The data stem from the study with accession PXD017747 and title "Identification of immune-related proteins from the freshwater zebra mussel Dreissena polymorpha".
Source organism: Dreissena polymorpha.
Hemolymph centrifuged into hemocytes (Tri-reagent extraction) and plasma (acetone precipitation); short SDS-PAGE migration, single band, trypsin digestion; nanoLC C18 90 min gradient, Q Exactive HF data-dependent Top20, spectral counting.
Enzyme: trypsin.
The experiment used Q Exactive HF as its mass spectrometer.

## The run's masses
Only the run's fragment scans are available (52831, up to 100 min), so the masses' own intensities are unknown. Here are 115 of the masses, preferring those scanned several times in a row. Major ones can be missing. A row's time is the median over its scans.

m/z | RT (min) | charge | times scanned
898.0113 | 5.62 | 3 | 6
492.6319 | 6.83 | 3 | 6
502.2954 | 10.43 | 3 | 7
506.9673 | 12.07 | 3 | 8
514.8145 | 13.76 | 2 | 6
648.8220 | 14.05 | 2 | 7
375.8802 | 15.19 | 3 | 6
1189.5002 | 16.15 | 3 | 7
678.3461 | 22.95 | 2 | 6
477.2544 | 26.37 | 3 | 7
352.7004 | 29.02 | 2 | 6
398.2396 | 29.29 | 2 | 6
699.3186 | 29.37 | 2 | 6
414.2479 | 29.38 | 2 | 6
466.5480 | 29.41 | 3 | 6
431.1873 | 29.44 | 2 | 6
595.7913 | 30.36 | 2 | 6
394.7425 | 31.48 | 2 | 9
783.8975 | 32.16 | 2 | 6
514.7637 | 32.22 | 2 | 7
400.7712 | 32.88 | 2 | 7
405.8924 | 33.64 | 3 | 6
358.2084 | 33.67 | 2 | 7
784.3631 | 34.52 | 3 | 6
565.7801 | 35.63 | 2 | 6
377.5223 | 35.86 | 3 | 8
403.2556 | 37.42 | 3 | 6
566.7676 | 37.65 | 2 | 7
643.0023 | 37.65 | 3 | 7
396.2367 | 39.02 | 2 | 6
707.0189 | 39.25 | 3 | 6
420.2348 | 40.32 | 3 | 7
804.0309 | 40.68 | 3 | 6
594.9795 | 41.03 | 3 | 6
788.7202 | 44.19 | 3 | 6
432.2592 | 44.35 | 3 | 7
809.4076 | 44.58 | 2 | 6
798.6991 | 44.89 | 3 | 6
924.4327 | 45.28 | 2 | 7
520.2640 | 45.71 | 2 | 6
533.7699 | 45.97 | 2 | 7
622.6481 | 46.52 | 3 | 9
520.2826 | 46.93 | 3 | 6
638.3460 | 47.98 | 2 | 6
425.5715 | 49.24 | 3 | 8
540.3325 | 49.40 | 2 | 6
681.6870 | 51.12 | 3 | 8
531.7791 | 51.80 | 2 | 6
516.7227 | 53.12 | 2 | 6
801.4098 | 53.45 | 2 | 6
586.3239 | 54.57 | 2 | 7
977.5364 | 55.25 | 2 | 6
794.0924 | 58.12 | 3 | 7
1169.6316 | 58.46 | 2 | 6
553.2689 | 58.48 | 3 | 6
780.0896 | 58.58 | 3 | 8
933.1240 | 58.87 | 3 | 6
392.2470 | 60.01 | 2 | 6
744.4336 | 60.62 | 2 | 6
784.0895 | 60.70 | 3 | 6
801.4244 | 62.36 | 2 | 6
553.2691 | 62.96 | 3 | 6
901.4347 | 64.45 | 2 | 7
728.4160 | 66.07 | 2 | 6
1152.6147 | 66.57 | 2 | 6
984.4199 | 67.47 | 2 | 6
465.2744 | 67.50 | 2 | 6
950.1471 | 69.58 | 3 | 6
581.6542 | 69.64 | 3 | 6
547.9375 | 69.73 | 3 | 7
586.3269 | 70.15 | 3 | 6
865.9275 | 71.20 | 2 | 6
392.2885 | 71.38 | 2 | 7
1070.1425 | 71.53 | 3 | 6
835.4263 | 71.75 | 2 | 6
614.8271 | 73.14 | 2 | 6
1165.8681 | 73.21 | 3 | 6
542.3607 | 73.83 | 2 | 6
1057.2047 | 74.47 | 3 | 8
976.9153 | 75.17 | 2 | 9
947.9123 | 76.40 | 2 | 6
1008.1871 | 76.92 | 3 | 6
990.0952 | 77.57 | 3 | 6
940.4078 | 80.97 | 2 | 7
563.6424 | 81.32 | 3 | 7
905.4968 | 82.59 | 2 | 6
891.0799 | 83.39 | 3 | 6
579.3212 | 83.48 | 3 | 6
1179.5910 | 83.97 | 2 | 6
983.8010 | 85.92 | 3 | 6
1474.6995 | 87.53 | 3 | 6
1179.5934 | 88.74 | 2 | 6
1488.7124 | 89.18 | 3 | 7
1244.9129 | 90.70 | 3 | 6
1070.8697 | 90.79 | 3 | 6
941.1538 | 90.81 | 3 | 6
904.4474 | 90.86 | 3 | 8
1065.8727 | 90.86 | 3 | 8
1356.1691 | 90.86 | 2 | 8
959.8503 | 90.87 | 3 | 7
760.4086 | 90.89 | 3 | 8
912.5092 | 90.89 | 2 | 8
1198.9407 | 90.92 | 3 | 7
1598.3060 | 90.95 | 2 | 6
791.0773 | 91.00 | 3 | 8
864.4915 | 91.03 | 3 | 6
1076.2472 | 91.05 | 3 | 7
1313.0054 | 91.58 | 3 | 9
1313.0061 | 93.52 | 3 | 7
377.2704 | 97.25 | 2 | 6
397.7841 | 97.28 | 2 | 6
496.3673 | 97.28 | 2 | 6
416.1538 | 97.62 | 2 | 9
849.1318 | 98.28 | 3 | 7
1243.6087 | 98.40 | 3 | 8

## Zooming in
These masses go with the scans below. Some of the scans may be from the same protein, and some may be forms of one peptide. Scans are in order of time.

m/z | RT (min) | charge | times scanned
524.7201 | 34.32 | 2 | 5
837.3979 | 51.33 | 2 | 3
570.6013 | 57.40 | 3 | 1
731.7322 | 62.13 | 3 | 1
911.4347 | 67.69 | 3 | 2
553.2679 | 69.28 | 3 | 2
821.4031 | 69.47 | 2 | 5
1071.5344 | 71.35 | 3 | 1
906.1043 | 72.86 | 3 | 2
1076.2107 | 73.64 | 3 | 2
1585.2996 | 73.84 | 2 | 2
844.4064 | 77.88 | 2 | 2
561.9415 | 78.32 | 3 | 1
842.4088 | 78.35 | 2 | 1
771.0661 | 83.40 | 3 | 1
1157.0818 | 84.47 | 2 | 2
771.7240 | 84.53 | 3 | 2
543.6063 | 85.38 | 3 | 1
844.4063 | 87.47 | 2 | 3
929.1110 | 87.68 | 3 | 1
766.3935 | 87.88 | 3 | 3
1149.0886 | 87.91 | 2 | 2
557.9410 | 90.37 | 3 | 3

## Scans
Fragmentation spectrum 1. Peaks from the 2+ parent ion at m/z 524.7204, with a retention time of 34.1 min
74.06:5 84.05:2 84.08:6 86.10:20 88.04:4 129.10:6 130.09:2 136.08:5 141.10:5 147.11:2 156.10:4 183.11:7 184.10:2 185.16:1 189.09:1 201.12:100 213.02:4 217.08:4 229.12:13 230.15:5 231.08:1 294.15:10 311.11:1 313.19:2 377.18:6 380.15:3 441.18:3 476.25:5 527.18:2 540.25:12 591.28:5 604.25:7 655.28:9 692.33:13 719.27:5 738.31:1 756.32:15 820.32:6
Shortlist:
1. DLTDYM(ox)M(ox)K, 0.99
Protein: Actin (DPMN_090958, A0A9D4QYS5)
Peak labels:
- 74.06: immonium T
- 84.08: immonium K-NH3
- 86.10: immonium L/I
- 88.04: a1
- 129.10: y1-H2O
- 130.09: y1-NH3
- 136.08: immonium Y
- 147.11: y1
- 189.09: internal TD-CO
- 201.12: a2
- 217.08: internal TD
- 229.12: b2
- 230.15: y2-CH4SO
- 294.15: y2
- 311.11: internal YM(ox)
- 377.18: y3-CH4SO
- 380.15: internal TDY
- 441.18: y3
- 527.18: internal TDYM(ox)
- 540.25: y4-CH4SO
- 604.25: y4
- 655.28: y5-CH4SO
- 719.27: y5
- 756.32: y6-CH4SO
- 820.32: y6

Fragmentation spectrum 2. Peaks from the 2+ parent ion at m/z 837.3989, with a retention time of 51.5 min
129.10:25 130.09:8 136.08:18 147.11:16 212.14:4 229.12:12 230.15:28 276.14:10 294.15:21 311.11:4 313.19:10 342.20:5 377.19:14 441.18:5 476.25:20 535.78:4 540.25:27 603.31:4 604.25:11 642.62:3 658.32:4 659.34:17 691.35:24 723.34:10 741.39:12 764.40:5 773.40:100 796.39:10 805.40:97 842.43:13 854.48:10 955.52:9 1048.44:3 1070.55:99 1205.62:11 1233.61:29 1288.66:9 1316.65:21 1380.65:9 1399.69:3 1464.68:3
Compared with scan 1, this peptide measures about 625.36 Da heavier. Shared peaks include that scan's y1, y2, y3 and y4. Shifted by that mass: that scan's b2 to 854.48 (b8 here).
Shortlist:
1. LDLAGRDLTDYM(ox)M(ox)K, 0.99
Protein: Actin (DPMN_090958, A0A9D4QYS5)
Peak labels:
- 129.10: y1-H2O
- 130.09: y1-NH3
- 136.08: immonium Y
- 147.11: y1
- 229.12: b2
- 230.15: y2-CH4SO
- 276.14: y2-H2O
- 294.15: y2
- 342.20: b3
- 377.19: y3-CH4SO
- 441.18: y3
- 535.78: b10++
- 540.25: y4-CH4SO
- 604.25: y4
- 723.34: y12++
- 741.39: b7
- 805.40: precursor-CH4SO++
- 854.48: b8
- 955.52: b9
- 1048.44: y8
- 1070.55: b10
- 1205.62: a11
- 1233.61: b11
- 1316.65: b12-CH4SO
- 1380.65: b12

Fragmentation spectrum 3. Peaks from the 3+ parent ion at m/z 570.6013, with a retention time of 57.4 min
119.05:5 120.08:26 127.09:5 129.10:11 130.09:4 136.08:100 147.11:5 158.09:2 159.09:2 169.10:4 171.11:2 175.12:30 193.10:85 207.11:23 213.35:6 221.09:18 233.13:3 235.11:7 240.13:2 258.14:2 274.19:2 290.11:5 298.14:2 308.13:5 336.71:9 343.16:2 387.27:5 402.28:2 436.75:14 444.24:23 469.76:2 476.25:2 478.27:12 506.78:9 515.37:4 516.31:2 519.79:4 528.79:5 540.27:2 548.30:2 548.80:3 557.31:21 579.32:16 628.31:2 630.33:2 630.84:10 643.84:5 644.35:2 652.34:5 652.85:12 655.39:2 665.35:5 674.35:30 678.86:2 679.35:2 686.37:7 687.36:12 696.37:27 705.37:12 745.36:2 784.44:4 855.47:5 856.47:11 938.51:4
Shortlist:
1. GYSFTTT(ph)AEREIVR, 0.80
2. GYSFTT(ph)TAEREIVR, 0.15
The doubt is over which residue is modified.
Protein: Actin (DPMN_090958, A0A9D4QYS5)
Peak labels, assuming the first:
- 120.08: immonium F
- 136.08: immonium Y
- 158.09: y1-NH3
- 175.12: y1
- 193.10: a2
- 207.11: internal SF-CO
- 221.09: b2
- 235.11: internal SF
- 274.19: y2
- 290.11: b3-H2O
- 308.13: b3
- 336.71: y5++
- 387.27: y3
- 436.75: y7++
- 478.27: y8-H3PO4++
- 516.31: y4
- 528.79: y9-H3PO4++
- 579.32: y10-H3PO4++
- 628.31: y10++
- 652.85: y11-H3PO4++
- 655.39: y5-NH3
- 696.37: y12-H3PO4++
- 745.36: y12++
- 855.47: y7-NH3

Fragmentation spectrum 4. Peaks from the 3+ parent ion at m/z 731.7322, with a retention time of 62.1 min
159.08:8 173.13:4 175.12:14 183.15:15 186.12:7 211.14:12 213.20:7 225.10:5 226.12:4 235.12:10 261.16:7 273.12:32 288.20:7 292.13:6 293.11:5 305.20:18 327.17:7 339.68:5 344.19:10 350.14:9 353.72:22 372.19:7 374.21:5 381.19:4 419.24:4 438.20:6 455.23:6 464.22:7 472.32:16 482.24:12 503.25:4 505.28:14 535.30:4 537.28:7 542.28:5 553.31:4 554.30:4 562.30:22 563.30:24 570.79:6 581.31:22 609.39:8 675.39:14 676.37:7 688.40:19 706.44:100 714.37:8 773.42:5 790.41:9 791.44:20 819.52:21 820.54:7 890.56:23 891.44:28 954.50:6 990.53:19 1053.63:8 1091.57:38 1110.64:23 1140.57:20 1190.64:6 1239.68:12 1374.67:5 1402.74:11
Shortlist:
1. GVSHTVPIYEGYALPHAILR, 0.99
Protein: Actin (DPMN_090958, A0A9D4QYS5)
Peak labels:
- 175.12: y1
- 183.15: internal PI-CO
- 211.14: internal PI
- 225.10: internal SH
- 226.12: b3-H2O
- 235.12: internal PH
- 288.20: y2
- 292.13: internal GYA
- 293.11: internal YE
- 305.20: y5++
- 339.68: b7++
- 350.14: internal YEG
- 353.72: y6++
- 374.21: internal PIY
- 381.19: b4
- 464.22: b5-H2O
- 472.32: y4
- 482.24: b5
- 503.25: internal PIYE
- 542.28: b10++
- 553.31: a6
- 563.30: b6-H2O
- 570.79: b11++
- 581.31: b6
- 609.39: y5
- 706.44: y6
- 773.42: b8-H2O
- 791.44: b8
- 819.52: y7
- 890.56: y8
- 954.50: b9
- 1053.63: y9
- 1110.64: y10
- 1140.57: b11
- 1239.68: y11
- 1374.67: b13
- 1402.74: y12

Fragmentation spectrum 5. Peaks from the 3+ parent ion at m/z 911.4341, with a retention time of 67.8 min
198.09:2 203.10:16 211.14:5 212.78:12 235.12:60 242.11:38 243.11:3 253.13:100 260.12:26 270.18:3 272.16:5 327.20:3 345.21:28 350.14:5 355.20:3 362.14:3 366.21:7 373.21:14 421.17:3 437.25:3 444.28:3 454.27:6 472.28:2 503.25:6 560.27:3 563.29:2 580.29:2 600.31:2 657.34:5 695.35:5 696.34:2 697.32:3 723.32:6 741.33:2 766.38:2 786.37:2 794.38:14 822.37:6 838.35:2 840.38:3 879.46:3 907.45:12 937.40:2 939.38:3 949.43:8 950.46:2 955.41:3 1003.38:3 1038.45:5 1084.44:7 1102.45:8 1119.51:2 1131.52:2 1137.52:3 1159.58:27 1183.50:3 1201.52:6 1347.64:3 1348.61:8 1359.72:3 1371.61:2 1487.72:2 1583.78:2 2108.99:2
Shortlist:
1. TTGIVM(ox)DSGDGVSHTVPIYEGYALPH, 0.99
Protein: Actin (DPMN_090958, A0A9D4QYS5)
Peak labels:
- 203.10: b2
- 211.14: internal PI
- 235.12: y2-H2O
- 242.11: b3-H2O
- 253.13: y2
- 260.12: b3
- 270.18: internal GIV
- 272.16: internal TGI
- 345.21: a4
- 350.14: internal YEG
- 355.20: b4-H2O
- 362.14: internal VM(ox)D
- 366.21: y3
- 373.21: b4
- 421.17: internal EGYA
- 437.25: y4
- 444.28: a5
- 454.27: b5-H2O
- 472.28: b5
- 503.25: internal PIYE
- 560.27: internal PIYEG
- 580.29: y10++
- 600.31: y5
- 657.34: y6
- 786.37: y7
- 949.43: y8
- 1131.52: b12-H2O
- 1159.58: y10
- 1359.72: y12
- 1583.78: y14

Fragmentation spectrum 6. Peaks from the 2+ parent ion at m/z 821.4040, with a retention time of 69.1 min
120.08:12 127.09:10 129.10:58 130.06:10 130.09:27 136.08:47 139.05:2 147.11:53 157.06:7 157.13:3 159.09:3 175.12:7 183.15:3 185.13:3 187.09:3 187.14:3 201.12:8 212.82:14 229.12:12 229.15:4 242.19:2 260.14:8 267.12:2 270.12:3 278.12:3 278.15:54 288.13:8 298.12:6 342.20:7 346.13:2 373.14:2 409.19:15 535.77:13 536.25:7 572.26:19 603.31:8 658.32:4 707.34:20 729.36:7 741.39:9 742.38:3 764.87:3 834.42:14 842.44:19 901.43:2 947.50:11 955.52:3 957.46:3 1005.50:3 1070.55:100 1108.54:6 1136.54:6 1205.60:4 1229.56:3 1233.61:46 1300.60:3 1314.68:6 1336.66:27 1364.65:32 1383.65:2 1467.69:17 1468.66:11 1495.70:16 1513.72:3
Compared with scan 2, the neutral mass is about 31.99 Da lighter. The peaks in common include that scan's b2, b3, b7, b9, b10, b10++, b11 and y1. Shifted by that mass, divided by the ion's charge: scan 2's y3 to 409.19, y4 to 572.26, y12++ to 707.34.
Shortlist:
1. LDLAGRDLTDYMMK, 0.98
Protein: Actin (DPMN_090958, A0A9D4QYS5)
Peak labels:
- 129.10: y1-H2O
- 130.09: y1-NH3
- 136.08: immonium Y
- 147.11: y1
- 157.13: internal LA-CO
- 185.13: internal LA
- 201.12: a2
- 229.12: b2
- 260.14: y2-H2O
- 278.15: y2
- 342.20: b3
- 409.19: y3
- 535.77: b10++
- 572.26: y4
- 707.34: y12++
- 741.39: b7
- 764.87: y13++
- 901.43: y7
- 955.52: b9
- 1070.55: b10
- 1229.56: y10
- 1233.61: b11
- 1300.60: y11
- 1336.66: a12
- 1364.65: b12
- 1467.69: a13
- 1495.70: b13

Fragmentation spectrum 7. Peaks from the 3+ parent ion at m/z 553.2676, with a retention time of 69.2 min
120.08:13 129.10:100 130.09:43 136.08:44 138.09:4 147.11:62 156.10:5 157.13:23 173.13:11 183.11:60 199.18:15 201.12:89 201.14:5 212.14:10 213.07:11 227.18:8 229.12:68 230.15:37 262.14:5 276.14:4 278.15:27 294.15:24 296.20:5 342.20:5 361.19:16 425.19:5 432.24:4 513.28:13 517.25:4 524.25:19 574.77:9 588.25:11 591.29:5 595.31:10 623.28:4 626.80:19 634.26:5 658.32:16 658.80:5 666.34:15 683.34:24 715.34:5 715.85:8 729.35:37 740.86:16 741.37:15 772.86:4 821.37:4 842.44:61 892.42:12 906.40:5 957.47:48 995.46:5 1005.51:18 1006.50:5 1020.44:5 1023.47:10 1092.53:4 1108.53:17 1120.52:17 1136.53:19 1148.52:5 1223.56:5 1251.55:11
Against scan 2, the neutral mass is about 16.00 Da lighter. Shared peaks include that scan's b2, b3, y1 and y2. Moved by the same mass, divided by the ion's charge: scan 2's y3 to 425.19, y4 to 588.25, y12++ to 715.34.
Shortlist:
1. LDLAGRDLTDYMM(ox)K, 0.80
2. LDLAGRDLTDYM(ox)MK, 0.20
The doubt is over which residue is modified.
Protein: Actin (DPMN_090958, A0A9D4QYS5)
Peak labels, assuming the first:
- 129.10: y1-H2O
- 130.09: y1-NH3
- 136.08: immonium Y
- 147.11: y1
- 201.12: a2
- 229.12: b2
- 230.15: y2-CH4SO
- 276.14: y2-H2O
- 294.15: y2
- 342.20: b3
- 361.19: y3-CH4SO
- 425.19: y3
- 524.25: y4-CH4SO
- 588.25: y4
- 591.29: y10-CH4SO++
- 623.28: y10++
- 626.80: y11-CH4SO++
- 658.80: y11++
- 683.34: y12-CH4SO++
- 715.34: y12++
- 740.86: y13-CH4SO++
- 772.86: y13++

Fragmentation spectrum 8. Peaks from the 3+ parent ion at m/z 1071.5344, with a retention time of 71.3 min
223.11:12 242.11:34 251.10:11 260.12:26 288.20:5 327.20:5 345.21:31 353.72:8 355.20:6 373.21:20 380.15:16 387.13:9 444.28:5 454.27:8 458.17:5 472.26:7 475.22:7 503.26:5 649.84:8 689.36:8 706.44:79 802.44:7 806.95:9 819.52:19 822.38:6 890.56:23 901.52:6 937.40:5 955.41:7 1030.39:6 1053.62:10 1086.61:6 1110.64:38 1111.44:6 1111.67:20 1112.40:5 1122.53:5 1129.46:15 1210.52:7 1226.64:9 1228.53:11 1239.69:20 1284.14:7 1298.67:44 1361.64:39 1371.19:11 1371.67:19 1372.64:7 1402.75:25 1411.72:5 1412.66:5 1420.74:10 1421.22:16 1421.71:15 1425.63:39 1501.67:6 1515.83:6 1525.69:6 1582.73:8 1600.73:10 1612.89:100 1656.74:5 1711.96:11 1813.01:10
Shortlist: unidentified

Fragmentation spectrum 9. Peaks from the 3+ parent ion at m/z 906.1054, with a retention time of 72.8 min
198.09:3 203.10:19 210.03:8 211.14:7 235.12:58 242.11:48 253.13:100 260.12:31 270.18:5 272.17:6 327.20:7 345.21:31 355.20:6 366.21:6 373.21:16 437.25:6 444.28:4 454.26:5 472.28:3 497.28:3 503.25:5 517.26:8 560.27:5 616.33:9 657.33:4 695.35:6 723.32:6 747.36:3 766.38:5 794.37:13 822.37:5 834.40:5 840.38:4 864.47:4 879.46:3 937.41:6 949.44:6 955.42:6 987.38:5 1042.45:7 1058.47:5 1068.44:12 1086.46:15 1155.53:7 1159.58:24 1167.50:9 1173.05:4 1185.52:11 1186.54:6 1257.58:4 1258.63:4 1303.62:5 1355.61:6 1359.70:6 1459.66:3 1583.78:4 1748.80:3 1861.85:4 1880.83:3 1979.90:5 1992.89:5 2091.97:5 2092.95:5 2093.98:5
Relative to scan 5, this peptide measures about 15.99 Da lighter. Shared peaks include scan 5's y2, y3, y4, y6, y8, y10, y12 and y14.
Shortlist:
1. TTGIVMDSGDGVSHTVPIYEGYALPH, 0.99
Protein: Actin (DPMN_090958, A0A9D4QYS5)
Peak labels:
- 203.10: b2
- 211.14: internal PI
- 235.12: y2-H2O
- 242.11: b3-H2O
- 253.13: y2
- 260.12: b3
- 270.18: internal GIV
- 345.21: a4
- 355.20: b4-H2O
- 366.21: y3
- 373.21: b4
- 437.25: y4
- 444.28: a5
- 454.26: b5-H2O
- 472.28: b5
- 503.25: internal PIYE
- 560.27: internal PIYEG
- 657.33: y6
- 949.44: y8
- 1159.58: y10
- 1258.63: y11
- 1359.70: y12
- 1583.78: y14

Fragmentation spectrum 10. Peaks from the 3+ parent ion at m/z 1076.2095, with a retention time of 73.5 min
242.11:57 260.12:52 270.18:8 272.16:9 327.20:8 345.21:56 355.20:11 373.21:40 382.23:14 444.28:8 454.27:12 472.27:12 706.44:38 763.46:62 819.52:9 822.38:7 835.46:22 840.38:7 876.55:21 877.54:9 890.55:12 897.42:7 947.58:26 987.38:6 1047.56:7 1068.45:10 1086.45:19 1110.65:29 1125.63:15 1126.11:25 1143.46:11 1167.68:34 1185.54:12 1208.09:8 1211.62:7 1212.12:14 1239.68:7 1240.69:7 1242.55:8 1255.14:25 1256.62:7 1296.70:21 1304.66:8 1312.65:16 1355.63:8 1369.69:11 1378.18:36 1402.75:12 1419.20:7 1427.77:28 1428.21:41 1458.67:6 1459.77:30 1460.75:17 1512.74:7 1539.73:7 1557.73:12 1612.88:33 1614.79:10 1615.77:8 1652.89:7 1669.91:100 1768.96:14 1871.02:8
Against scan 9, this peptide measures about 510.31 Da heavier. The peaks in common include that scan's b3, b4 and b5. Moved by the same mass: scan 9's y2 to 763.46 (y6 here), y4 to 947.58 (y8 here), y8 to 1459.77 (y12 here), y10 to 1669.91 (y14 here), y11 to 1768.96 (y15 here).
Shortlist:
1. TTGIVMDSGDGVSHTVPIYEGYALPH(cam)AILR, 0.65
Protein: Actin (DPMN_090958, A0A9D4QYS5), if the peptide is right
Peak labels:
- 242.11: b3-H2O
- 260.12: b3
- 270.18: internal GIV
- 272.16: internal TGI
- 345.21: a4
- 355.20: b4-H2O
- 373.21: b4
- 382.23: y6++
- 444.28: a5
- 454.27: b5-H2O
- 472.27: b5
- 763.46: y6
- 835.46: y14++
- 876.55: y7
- 947.58: y8
- 1047.56: y18++
- 1110.65: y9
- 1125.63: y20++
- 1167.68: y10
- 1211.62: y22++
- 1212.12: y22++ 13C
- 1255.14: y23++
- 1296.70: y11
- 1312.65: y24++
- 1369.69: y25-NH3++
- 1378.18: b26++
- 1419.20: y26-NH3++
- 1458.67: b15
- 1459.77: y12
- 1512.74: y28++
- 1539.73: b16-H2O
- 1557.73: b16
- 1652.89: y14-NH3
- 1669.91: y14
- 1768.96: y15

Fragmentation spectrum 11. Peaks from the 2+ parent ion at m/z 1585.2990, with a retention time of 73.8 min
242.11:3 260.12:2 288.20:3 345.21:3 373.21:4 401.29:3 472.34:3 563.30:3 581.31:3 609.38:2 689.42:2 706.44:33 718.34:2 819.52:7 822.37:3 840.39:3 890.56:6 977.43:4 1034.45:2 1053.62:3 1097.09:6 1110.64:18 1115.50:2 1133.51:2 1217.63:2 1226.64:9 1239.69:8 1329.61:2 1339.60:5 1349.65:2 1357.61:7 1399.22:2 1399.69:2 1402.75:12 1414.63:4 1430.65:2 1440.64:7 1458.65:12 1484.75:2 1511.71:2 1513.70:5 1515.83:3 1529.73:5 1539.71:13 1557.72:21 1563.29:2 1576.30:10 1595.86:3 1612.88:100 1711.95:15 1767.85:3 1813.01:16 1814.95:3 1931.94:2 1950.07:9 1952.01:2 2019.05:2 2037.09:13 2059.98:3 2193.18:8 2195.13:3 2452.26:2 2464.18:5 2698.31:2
Compared with scan 9, the neutral mass is about 453.29 Da heavier. Shared peaks include that scan's b3 and b4. Shifted by that mass: scan 9's y2 to 706.44 (y6 here), y3 to 819.52 (y7 here), y4 to 890.56 (y8 here), y6 to 1110.64 (y10 here), y8 to 1402.75 (y12 here).
Shortlist:
1. TTGIVMDSGDGVSHTVPIYEGYALPHAILR, 0.99
Protein: Actin (DPMN_090958, A0A9D4QYS5)
Peak labels:
- 242.11: b3-H2O
- 260.12: b3
- 288.20: y2
- 345.21: a4
- 373.21: b4
- 401.29: y3
- 609.38: y5
- 689.42: y6-NH3
- 706.44: y6
- 718.34: b7
- 819.52: y7
- 890.56: y8
- 977.43: b10
- 1034.45: b11
- 1053.62: y9
- 1097.09: y20++
- 1110.64: y10
- 1115.50: b12-H2O
- 1133.51: b12
- 1217.63: y23-H2O++
- 1226.64: y23++
- 1239.69: y11
- 1329.61: a14
- 1339.60: b14-H2O
- 1349.65: b26++
- 1357.61: b14
- 1402.75: y12
- 1430.65: a15
- 1440.64: b15-H2O
- 1458.65: b15
- 1515.83: y13
- 1529.73: a16
- 1539.71: b16-H2O
- 1557.72: b16
- 1576.30: precursor-H2O++
- 1595.86: y14-NH3
- 1612.88: y14
- 1711.95: y15
- 1767.85: b18
- 1813.01: y16
- 1950.07: y17
- 2037.09: y18
- 2059.98: b20
- 2193.18: y20
- 2452.26: y23
- 2464.18: b24

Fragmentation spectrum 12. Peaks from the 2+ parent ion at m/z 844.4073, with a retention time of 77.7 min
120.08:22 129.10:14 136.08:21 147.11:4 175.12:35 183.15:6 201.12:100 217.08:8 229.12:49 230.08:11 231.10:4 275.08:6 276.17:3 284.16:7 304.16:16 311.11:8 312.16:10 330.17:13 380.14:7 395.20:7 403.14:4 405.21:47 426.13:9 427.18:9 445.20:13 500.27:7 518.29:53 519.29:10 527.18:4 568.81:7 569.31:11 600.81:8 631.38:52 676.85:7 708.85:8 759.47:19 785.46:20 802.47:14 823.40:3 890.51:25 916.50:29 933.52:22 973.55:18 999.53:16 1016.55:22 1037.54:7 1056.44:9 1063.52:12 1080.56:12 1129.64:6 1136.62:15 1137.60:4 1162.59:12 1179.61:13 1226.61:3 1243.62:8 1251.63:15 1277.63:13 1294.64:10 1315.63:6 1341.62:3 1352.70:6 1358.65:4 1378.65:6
Relative to scan 1, this peptide measures about 639.37 Da heavier. Shared peaks include that scan's b2. Shifted by that mass: that scan's y2 to 933.52 (y7 here), y3 to 1080.56 (y8 here), y4 to 1243.62 (y9 here), y5 to 1358.65 (y10 here).
Shortlist:
1. DLTDYM(ox)MK(carb)ILTER, 0.90
Protein: Actin (DPMN_090958, A0A9D4QYS5)
Peak labels:
- 136.08: immonium Y
- 175.12: y1
- 201.12: a2
- 217.08: internal TD
- 229.12: b2
- 231.10: internal TE
- 304.16: y2
- 311.11: internal YM(ox)
- 312.16: b3-H2O
- 330.17: b3
- 380.14: internal TDY
- 405.21: y3
- 426.13: internal DYM(ox)
- 427.18: b4-H2O
- 445.20: b4
- 518.29: y4
- 527.18: internal TDYM(ox)
- 631.38: y5
- 785.46: y6-NH3
- 802.47: y6
- 916.50: y7-NH3
- 933.52: y7
- 1016.55: y8-CH4SO
- 1080.56: y8
- 1243.62: y9
- 1294.64: y10-CH4SO
- 1341.62: y10-NH3
- 1358.65: y10

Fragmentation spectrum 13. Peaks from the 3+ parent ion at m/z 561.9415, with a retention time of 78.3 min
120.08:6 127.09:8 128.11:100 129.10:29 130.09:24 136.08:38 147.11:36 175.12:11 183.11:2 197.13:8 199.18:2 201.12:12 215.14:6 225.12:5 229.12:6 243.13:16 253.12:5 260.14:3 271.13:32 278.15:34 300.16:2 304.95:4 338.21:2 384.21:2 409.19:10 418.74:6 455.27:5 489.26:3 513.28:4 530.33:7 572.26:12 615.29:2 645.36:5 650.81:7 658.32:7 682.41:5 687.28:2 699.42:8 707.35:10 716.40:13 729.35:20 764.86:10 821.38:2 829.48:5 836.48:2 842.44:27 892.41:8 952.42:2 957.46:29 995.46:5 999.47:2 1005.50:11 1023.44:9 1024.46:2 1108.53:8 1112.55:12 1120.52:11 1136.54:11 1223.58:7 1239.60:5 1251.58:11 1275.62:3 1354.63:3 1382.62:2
Compared with scan 6, this peptide measures about 42.01 Da heavier. Recurring here: that scan's y1, y2, y3, y4, y12++ and y13++. Moved by the same mass: that scan's b2 to 271.13, b3 to 384.21, b10 to 1112.55, b11 to 1275.62.
Shortlist:
1. (ac)-LDLAGRDLTDYMMK, 0.85
Protein: Actin (DPMN_090958, A0A9D4QYS5)
Peak labels:
- 128.11: a1
- 129.10: y1-H2O
- 130.09: y1-NH3
- 136.08: immonium Y
- 147.11: y1
- 197.13: internal LT-H2O
- 201.12: internal DL-CO
- 215.14: internal LT
- 229.12: internal DL
- 243.13: a2
- 253.12: b2-H2O
- 260.14: y2-H2O
- 271.13: b2
- 278.15: y2
- 300.16: internal DLA
- 384.21: b3
- 409.19: y3
- 572.26: y4
- 615.29: y10++
- 650.81: y11++
- 687.28: y5
- 707.35: y12++
- 764.86: y13++
- 1112.55: b10
- 1275.62: b11

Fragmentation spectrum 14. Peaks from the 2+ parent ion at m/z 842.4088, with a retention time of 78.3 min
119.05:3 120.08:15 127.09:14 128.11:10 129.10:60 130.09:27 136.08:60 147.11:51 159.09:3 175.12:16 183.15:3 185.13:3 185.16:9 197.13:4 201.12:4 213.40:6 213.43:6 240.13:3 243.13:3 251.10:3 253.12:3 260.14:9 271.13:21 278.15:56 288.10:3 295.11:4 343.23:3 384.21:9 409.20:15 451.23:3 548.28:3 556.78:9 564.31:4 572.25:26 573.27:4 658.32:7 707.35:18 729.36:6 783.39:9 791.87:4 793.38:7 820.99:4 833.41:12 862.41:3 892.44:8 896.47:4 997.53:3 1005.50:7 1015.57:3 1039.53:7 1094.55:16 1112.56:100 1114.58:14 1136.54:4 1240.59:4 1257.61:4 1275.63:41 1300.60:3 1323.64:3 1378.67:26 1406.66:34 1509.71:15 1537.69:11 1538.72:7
The same neutral mass as scan 13, at another charge and at about the same time. Recurring here: scan 13's b3, b10, b11, y1, y2, y3, y4 and y12++.
Shortlist:
1. (ac)-LDLAGRDLTDYMMK, 0.80
Protein: Actin (DPMN_090958, A0A9D4QYS5), if the peptide is right
Peak labels:
- 128.11: a1
- 129.10: y1-H2O
- 130.09: y1-NH3
- 136.08: immonium Y
- 147.11: y1
- 185.13: internal LA
- 243.13: a2
- 253.12: b2-H2O
- 260.14: y2-H2O
- 271.13: b2
- 278.15: y2
- 295.11: internal YM
- 384.21: b3
- 409.20: y3
- 556.78: b10++
- 572.25: y4
- 707.35: y12++
- 783.39: b7
- 833.41: precursor-H2O++
- 896.47: b8
- 997.53: b9
- 1094.55: b10-H2O
- 1112.56: b10
- 1257.61: b11-H2O
- 1275.63: b11
- 1300.60: y11
- 1378.67: a12
- 1406.66: b12
- 1509.71: a13
- 1537.69: b13

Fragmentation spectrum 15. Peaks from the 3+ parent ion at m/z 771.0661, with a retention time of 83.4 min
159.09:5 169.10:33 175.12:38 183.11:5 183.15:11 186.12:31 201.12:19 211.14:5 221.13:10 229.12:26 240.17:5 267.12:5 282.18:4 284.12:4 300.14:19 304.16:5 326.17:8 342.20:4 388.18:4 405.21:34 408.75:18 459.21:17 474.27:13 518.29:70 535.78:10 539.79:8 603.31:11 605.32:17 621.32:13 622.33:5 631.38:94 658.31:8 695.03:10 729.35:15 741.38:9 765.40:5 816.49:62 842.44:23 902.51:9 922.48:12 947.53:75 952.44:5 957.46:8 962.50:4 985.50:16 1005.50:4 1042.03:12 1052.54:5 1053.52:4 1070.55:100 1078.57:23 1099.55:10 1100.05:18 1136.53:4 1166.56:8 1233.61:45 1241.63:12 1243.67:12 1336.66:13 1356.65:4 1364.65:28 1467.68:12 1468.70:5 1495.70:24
Relative to scan 6, the neutral mass is about 669.38 Da heavier. The peaks in common include that scan's b2, b3, b7, b10, b10++, b11, b12 and b13. Moved by the same mass, divided by the ion's charge: scan 6's y1 to 816.49 (y6 here), y2 to 947.53 (y7 here), y3 to 1078.57 (y8 here), y4 to 1241.63 (y9 here), y12++ to 1042.03 (y17++ here).
Shortlist:
1. LDLAGRDLTDYMMK(cam)ILTER, 0.90
Protein: Actin (DPMN_090958, A0A9D4QYS5)
Peak labels:
- 175.12: y1
- 201.12: a2
- 229.12: b2
- 304.16: y2
- 342.20: b3
- 388.18: y3-NH3
- 405.21: y3
- 408.75: y6++
- 474.27: y7++
- 518.29: y4
- 535.78: b10++
- 539.79: y8++
- 621.32: y9++
- 631.38: y5
- 695.03: y17+++
- 729.35: y11++
- 741.38: b7
- 765.40: precursor-NH3+++
- 816.49: y6
- 947.53: y7
- 985.50: y16++
- 1042.03: y17++
- 1052.54: b10-H2O
- 1053.52: b10-NH3
- 1070.55: b10
- 1078.57: y8
- 1099.55: y18++
- 1100.05: y18++ 13C
- 1233.61: b11
- 1241.63: y9
- 1356.65: y10
- 1364.65: b12
- 1495.70: b13

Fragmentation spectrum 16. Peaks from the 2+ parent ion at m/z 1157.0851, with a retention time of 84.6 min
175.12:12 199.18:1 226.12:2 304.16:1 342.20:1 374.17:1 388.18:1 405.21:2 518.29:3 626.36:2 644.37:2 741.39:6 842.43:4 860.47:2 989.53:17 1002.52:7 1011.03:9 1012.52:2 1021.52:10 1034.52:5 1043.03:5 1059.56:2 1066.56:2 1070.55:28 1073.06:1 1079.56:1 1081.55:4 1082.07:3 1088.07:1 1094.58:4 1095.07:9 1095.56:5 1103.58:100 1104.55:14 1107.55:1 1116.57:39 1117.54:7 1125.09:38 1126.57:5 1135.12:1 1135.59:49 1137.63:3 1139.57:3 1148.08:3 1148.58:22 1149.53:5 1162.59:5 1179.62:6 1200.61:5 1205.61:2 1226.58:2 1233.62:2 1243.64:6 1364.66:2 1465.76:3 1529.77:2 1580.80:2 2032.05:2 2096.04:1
Relative to scan 12, this peptide measures about 625.36 Da heavier. Shared peaks include scan 12's y1, y2, y3 and y4. Shifted by that mass: scan 12's b4 to 1070.55 (b10 here).
Shortlist:
1. LDLAGRDLTDYMM(ox)K(carb)ILTER, 0.80
2. LDLAGRDLTDYM(ox)MK(carb)ILTER, 0.10
The doubt is over which residue is modified.
Protein: Actin (DPMN_090958, A0A9D4QYS5)
Peak labels, assuming the first:
- 175.12: y1
- 304.16: y2
- 342.20: b3
- 388.18: y3-NH3
- 405.21: y3
- 518.29: y4
- 626.36: b6
- 741.39: b7
- 1011.03: y17-CH4SO++
- 1034.52: y17-NH3++
- 1043.03: y17++
- 1070.55: b10
- 1125.09: precursor-CH4SO++
- 1148.08: precursor-H2O++
- 1148.58: precursor-NH3++
- 1179.62: y9-CH4SO
- 1226.58: y9-NH3
- 1233.62: b11
- 1364.66: b12

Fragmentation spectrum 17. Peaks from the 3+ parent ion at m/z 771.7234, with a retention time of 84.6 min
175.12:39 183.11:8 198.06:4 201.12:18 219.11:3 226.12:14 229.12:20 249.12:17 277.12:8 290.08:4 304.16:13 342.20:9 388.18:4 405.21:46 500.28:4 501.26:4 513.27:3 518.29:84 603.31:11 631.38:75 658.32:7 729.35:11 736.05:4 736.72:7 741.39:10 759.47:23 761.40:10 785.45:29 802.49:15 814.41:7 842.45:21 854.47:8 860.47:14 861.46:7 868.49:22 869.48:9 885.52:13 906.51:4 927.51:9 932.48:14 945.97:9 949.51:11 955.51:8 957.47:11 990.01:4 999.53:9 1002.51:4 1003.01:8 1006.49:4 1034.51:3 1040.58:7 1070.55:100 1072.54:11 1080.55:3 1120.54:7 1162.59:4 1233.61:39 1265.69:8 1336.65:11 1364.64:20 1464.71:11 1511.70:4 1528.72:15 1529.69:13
Compared with scan 12, this peptide measures about 625.35 Da heavier. Shared peaks include scan 12's y1, y2, y3, y4, y5, y6 and y8. Shifted by that mass: that scan's b2 to 854.47 (b8 here), b3 to 955.51 (b9 here), b4 to 1070.55 (b10 here).
Shortlist:
1. LDLAGRDLTDYMM(ox)K(carb)ILTER, 0.90
Protein: Actin (DPMN_090958, A0A9D4QYS5)
Peak labels:
- 175.12: y1
- 201.12: a2
- 229.12: b2
- 304.16: y2
- 342.20: b3
- 388.18: y3-NH3
- 405.21: y3
- 500.28: y4-H2O
- 501.26: y4-NH3
- 518.29: y4
- 631.38: y5
- 741.39: b7
- 785.45: y6-NH3
- 802.49: y6
- 854.47: b8
- 885.52: y7-CH4SO
- 932.48: y7-NH3
- 945.97: b16-H2O++
- 949.51: y7
- 955.51: b9
- 1034.51: y17-NH3++
- 1070.55: b10
- 1080.55: y8
- 1233.61: b11
- 1336.65: a12
- 1364.64: b12
- 1511.70: b13

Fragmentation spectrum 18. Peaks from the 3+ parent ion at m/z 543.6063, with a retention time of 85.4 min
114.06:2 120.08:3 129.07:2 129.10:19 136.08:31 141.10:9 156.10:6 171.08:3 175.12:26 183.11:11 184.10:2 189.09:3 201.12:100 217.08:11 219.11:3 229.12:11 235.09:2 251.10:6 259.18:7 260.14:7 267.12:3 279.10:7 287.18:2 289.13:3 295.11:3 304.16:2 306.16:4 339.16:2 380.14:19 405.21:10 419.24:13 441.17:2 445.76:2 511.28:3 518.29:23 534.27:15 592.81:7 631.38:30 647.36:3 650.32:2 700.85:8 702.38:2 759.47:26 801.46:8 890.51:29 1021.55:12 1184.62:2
Against scan 15, this peptide measures about 682.38 Da lighter. Recurring here: scan 15's y1, y2, y3, y4 and y5. Moved by the same mass, divided by the ion's charge: that scan's y17++ to 700.85 (y11++ here).
Shortlist:
1. DLTDYMMKILTER, 0.99
Protein: Actin (DPMN_090958, A0A9D4QYS5)
Peak labels:
- 136.08: immonium Y
- 175.12: y1
- 189.09: internal TD-CO
- 201.12: a2
- 217.08: internal TD
- 229.12: b2
- 251.10: internal DY-CO
- 260.14: internal MK
- 267.12: internal YM-CO
- 279.10: internal DY
- 295.11: internal YM
- 304.16: y2
- 380.14: internal TDY
- 405.21: y3
- 445.76: y7++
- 511.28: y8++
- 518.29: y4
- 592.81: y9++
- 631.38: y5
- 700.85: y11++
- 759.47: y6
- 890.51: y7
- 1021.55: y8
- 1184.62: y9

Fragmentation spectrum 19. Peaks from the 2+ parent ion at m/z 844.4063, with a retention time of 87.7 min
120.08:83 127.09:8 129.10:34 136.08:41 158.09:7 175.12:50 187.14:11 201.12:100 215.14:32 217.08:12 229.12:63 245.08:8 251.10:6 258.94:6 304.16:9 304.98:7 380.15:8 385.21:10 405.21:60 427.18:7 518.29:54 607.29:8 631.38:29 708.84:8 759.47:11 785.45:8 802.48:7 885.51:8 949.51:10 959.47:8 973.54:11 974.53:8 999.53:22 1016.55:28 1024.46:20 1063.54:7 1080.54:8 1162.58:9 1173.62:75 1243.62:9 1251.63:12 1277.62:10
The same precursor as scan 12, but 10 min later. A modification may sit on another residue here, which would move the fragments between the two sites. Shared peaks include scan 12's y1, y2, y3, y4, y5, y6, y8 and y9.
Shortlist:
1. DLTDYMM(ox)K(carb)ILTER, 0.80
2. DLTDYM(ox)MK(carb)ILTER, 0.10
The doubt is over which residue is modified.
Protein: Actin (DPMN_090958, A0A9D4QYS5)
Peak labels, assuming the first:
- 136.08: immonium Y
- 158.09: y1-NH3
- 175.12: y1
- 187.14: internal LT-CO
- 201.12: a2
- 215.14: internal LT
- 217.08: internal TD
- 229.12: b2
- 304.16: y2
- 380.15: internal TDY
- 405.21: y3
- 427.18: b4-H2O
- 518.29: y4
- 631.38: y5
- 785.45: y6-NH3
- 802.48: y6
- 885.51: y7-CH4SO
- 949.51: y7
- 1063.54: y8-NH3
- 1080.54: y8
- 1243.62: y9

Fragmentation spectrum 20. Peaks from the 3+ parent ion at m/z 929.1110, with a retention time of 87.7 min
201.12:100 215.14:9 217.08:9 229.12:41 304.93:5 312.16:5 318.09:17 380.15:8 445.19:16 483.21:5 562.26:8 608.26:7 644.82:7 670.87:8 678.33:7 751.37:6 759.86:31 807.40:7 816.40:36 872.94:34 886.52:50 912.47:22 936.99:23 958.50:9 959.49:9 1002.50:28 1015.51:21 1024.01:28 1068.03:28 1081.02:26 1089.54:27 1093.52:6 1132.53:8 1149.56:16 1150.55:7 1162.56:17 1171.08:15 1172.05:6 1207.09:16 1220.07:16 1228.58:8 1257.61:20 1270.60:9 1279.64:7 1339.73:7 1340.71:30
Against scan 18, this peptide measures about 1156.51 Da heavier. The peaks in common include that scan's b2. Shifted by that mass, divided by the ion's charge: scan 18's y7++ to 1024.01 (y17++ here), y8++ to 1089.54 (y18++ here), y9++ to 1171.08 (y19++ here).
Shortlist:
1. DLTDYMMK(carb)ILTERGYSFTTTAER, 0.90
Protein: Actin (DPMN_090958, A0A9D4QYS5)
Peak labels:
- 201.12: a2
- 215.14: internal LT
- 217.08: internal TD
- 229.12: b2
- 312.16: b3-H2O
- 380.15: internal TDY
- 445.19: b4
- 608.26: b5
- 644.82: y11++
- 759.86: y13++
- 807.40: y7-H2O
- 816.40: y14++
- 872.94: y15++
- 958.50: y16++
- 1015.51: y17-NH3++
- 1024.01: y17++
- 1081.02: y18-NH3++
- 1089.54: y18++
- 1132.53: y10
- 1162.56: y19-NH3++
- 1171.08: y19++
- 1220.07: y20-NH3++
- 1228.58: y20++

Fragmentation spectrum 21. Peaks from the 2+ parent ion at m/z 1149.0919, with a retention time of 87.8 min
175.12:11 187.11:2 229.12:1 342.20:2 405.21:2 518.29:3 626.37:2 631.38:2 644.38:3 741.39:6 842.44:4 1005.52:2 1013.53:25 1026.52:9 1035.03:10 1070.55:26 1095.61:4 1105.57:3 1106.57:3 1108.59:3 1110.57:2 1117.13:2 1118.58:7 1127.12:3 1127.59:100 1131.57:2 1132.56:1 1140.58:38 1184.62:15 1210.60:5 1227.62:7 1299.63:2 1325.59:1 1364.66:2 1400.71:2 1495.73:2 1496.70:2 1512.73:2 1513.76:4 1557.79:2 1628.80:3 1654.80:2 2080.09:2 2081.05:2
Relative to scan 15, this peptide measures about 14.01 Da lighter. The peaks in common include scan 15's b3, b7, b10, b12, y1, y3, y4 and y5. Shifted by that mass, divided by the ion's charge: scan 15's y9 to 1227.62, y17++ to 1035.03.
Shortlist:
1. LDLAGRDLTDYMMK(carb)ILTER, 0.85
Protein: Actin (DPMN_090958, A0A9D4QYS5)
Peak labels:
- 175.12: y1
- 229.12: b2
- 342.20: b3
- 405.21: y3
- 518.29: y4
- 626.37: b6
- 631.38: y5
- 741.39: b7
- 1026.52: y17-NH3++
- 1035.03: y17++
- 1070.55: b10
- 1140.58: precursor-NH3++
- 1210.60: y9-NH3
- 1227.62: y9
- 1364.66: b12
- 1654.80: y13-NH3

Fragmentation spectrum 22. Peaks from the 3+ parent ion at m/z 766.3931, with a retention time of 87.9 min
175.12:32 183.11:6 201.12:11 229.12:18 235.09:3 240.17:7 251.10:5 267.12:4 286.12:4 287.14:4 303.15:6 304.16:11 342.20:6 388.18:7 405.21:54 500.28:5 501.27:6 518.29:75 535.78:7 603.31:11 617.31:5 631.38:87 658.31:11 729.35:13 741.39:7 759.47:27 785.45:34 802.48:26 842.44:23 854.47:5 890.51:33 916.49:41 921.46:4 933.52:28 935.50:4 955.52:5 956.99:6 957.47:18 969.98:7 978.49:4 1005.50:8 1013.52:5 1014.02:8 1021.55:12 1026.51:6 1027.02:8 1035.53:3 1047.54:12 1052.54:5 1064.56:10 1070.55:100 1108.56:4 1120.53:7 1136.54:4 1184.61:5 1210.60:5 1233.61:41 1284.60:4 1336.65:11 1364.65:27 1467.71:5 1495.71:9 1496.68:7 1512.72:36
The same neutral mass as scan 21, at another charge and at about the same time. The peaks in common include that scan's b3, b7, b10, b12, y1, y3, y4 and y5.
Shortlist:
1. LDLAGRDLTDYMMK(carb)ILTER, 0.90
Protein: Actin (DPMN_090958, A0A9D4QYS5)
Peak labels:
- 175.12: y1
- 201.12: a2
- 229.12: b2
- 287.14: y2-NH3
- 303.15: internal MK(carb)
- 304.16: y2
- 342.20: b3
- 388.18: y3-NH3
- 405.21: y3
- 500.28: y4-H2O
- 501.27: y4-NH3
- 518.29: y4
- 535.78: b10++
- 617.31: b11++
- 631.38: y5
- 741.39: b7
- 785.45: y6-NH3
- 802.48: y6
- 854.47: b8
- 916.49: y7-NH3
- 933.52: y7
- 955.52: b9
- 969.98: y16-NH3++
- 978.49: y16++
- 1026.51: y17-NH3++
- 1047.54: y8-NH3
- 1052.54: b10-H2O
- 1064.56: y8
- 1070.55: b10
- 1210.60: y9-NH3
- 1233.61: b11
- 1336.65: a12
- 1364.65: b12
- 1495.71: b13

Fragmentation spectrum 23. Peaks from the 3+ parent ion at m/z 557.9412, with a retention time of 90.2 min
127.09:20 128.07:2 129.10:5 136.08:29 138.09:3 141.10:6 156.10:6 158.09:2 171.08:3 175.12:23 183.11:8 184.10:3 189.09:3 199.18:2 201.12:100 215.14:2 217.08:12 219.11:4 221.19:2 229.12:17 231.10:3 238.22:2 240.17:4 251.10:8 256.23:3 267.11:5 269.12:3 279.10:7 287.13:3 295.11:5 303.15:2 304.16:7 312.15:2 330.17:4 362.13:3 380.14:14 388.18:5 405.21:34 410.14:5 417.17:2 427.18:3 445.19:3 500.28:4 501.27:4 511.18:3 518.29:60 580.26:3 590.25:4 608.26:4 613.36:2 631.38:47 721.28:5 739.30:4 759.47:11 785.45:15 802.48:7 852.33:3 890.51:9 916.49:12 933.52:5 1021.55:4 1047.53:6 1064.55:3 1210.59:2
Relative to scan 12, this peptide measures about 16.00 Da lighter. Shared peaks include that scan's b4, y1, y2, y3, y4, y5, y6 and y7. Shifted by that mass: that scan's y8 to 1064.55.
Shortlist:
1. DLTDYMMK(carb)ILTER, 0.90
Protein: Actin (DPMN_090958, A0A9D4QYS5)
Peak labels:
- 136.08: immonium Y
- 158.09: y1-NH3
- 175.12: y1
- 189.09: internal TD-CO
- 201.12: a2
- 215.14: internal LT
- 217.08: internal TD
- 229.12: b2
- 231.10: internal TE
- 251.10: internal DY-CO
- 267.11: internal YM-CO
- 279.10: internal DY
- 287.13: y2-NH3
- 295.11: internal YM
- 303.15: internal MK(carb)
- 304.16: y2
- 312.15: b3-H2O
- 330.17: b3
- 362.13: internal TDY-H2O
- 380.14: internal TDY
- 388.18: y3-NH3
- 405.21: y3
- 410.14: internal DYM
- 427.18: b4-H2O
- 445.19: b4
- 500.28: y4-H2O
- 501.27: y4-NH3
- 511.18: internal TDYM
- 518.29: y4
- 580.26: a5
- 590.25: b5-H2O
- 608.26: b5
- 613.36: y5-H2O
- 631.38: y5
- 721.28: b6-H2O
- 739.30: b6
- 785.45: y6-NH3
- 802.48: y6
- 852.33: b7-H2O
- 916.49: y7-NH3
- 933.52: y7
- 1047.53: y8-NH3
- 1064.55: y8
- 1210.59: y9-NH3

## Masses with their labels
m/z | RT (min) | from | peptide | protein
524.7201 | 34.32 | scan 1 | DLTDYM(ox)M(ox)K | Actin (A0A9D4QYS5)
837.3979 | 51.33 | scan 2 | LDLAGRDLTDYM(ox)M(ox)K | Actin (A0A9D4QYS5)
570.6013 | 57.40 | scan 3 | GYSFTTT(ph)AEREIVR (site uncertain) | Actin (A0A9D4QYS5)
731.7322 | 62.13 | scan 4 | GVSHTVPIYEGYALPHAILR | Actin (A0A9D4QYS5)
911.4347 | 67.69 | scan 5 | TTGIVM(ox)DSGDGVSHTVPIYEGYALPH | Actin (A0A9D4QYS5)
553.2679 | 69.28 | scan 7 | LDLAGRDLTDYMM(ox)K (site uncertain) | Actin (A0A9D4QYS5)
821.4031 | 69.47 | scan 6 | LDLAGRDLTDYMMK | Actin (A0A9D4QYS5)
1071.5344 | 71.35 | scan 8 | not assigned | -
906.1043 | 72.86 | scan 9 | TTGIVMDSGDGVSHTVPIYEGYALPH | Actin (A0A9D4QYS5)
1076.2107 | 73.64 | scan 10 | TTGIVMDSGDGVSHTVPIYEGYALPH(cam)AILR (uncertain) | Actin (A0A9D4QYS5), if the peptide is right
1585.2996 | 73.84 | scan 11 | TTGIVMDSGDGVSHTVPIYEGYALPHAILR | Actin (A0A9D4QYS5)
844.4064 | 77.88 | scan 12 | DLTDYM(ox)MK(carb)ILTER | Actin (A0A9D4QYS5)
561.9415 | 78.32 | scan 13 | (ac)-LDLAGRDLTDYMMK | Actin (A0A9D4QYS5)
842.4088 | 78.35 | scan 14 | (ac)-LDLAGRDLTDYMMK (uncertain) | Actin (A0A9D4QYS5), if the peptide is right
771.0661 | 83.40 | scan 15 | LDLAGRDLTDYMMK(cam)ILTER | Actin (A0A9D4QYS5)
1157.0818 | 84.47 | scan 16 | LDLAGRDLTDYMM(ox)K(carb)ILTER (site uncertain) | Actin (A0A9D4QYS5)
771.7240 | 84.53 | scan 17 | LDLAGRDLTDYMM(ox)K(carb)ILTER | Actin (A0A9D4QYS5)
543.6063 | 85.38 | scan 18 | DLTDYMMKILTER | Actin (A0A9D4QYS5)
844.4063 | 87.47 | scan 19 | DLTDYMM(ox)K(carb)ILTER (site uncertain) | Actin (A0A9D4QYS5)
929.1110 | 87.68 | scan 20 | DLTDYMMK(carb)ILTERGYSFTTTAER | Actin (A0A9D4QYS5)
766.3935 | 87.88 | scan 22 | LDLAGRDLTDYMMK(carb)ILTER | Actin (A0A9D4QYS5)
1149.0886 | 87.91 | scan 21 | LDLAGRDLTDYMMK(carb)ILTER | Actin (A0A9D4QYS5)
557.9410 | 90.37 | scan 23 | DLTDYMMK(carb)ILTER | Actin (A0A9D4QYS5)

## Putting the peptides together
- Scans 1, 2, 3, 4, 5, 6, 7, 9, 11, 12, 13, 15, 16, 17, 18, 19, 20, 21, 22 and 23: 9 peptides of Actin (DPMN_090958, A0A9D4QYS5). These scans cover residues 149-211 of its 376 residues. Scans 10 and 14 may belong here too.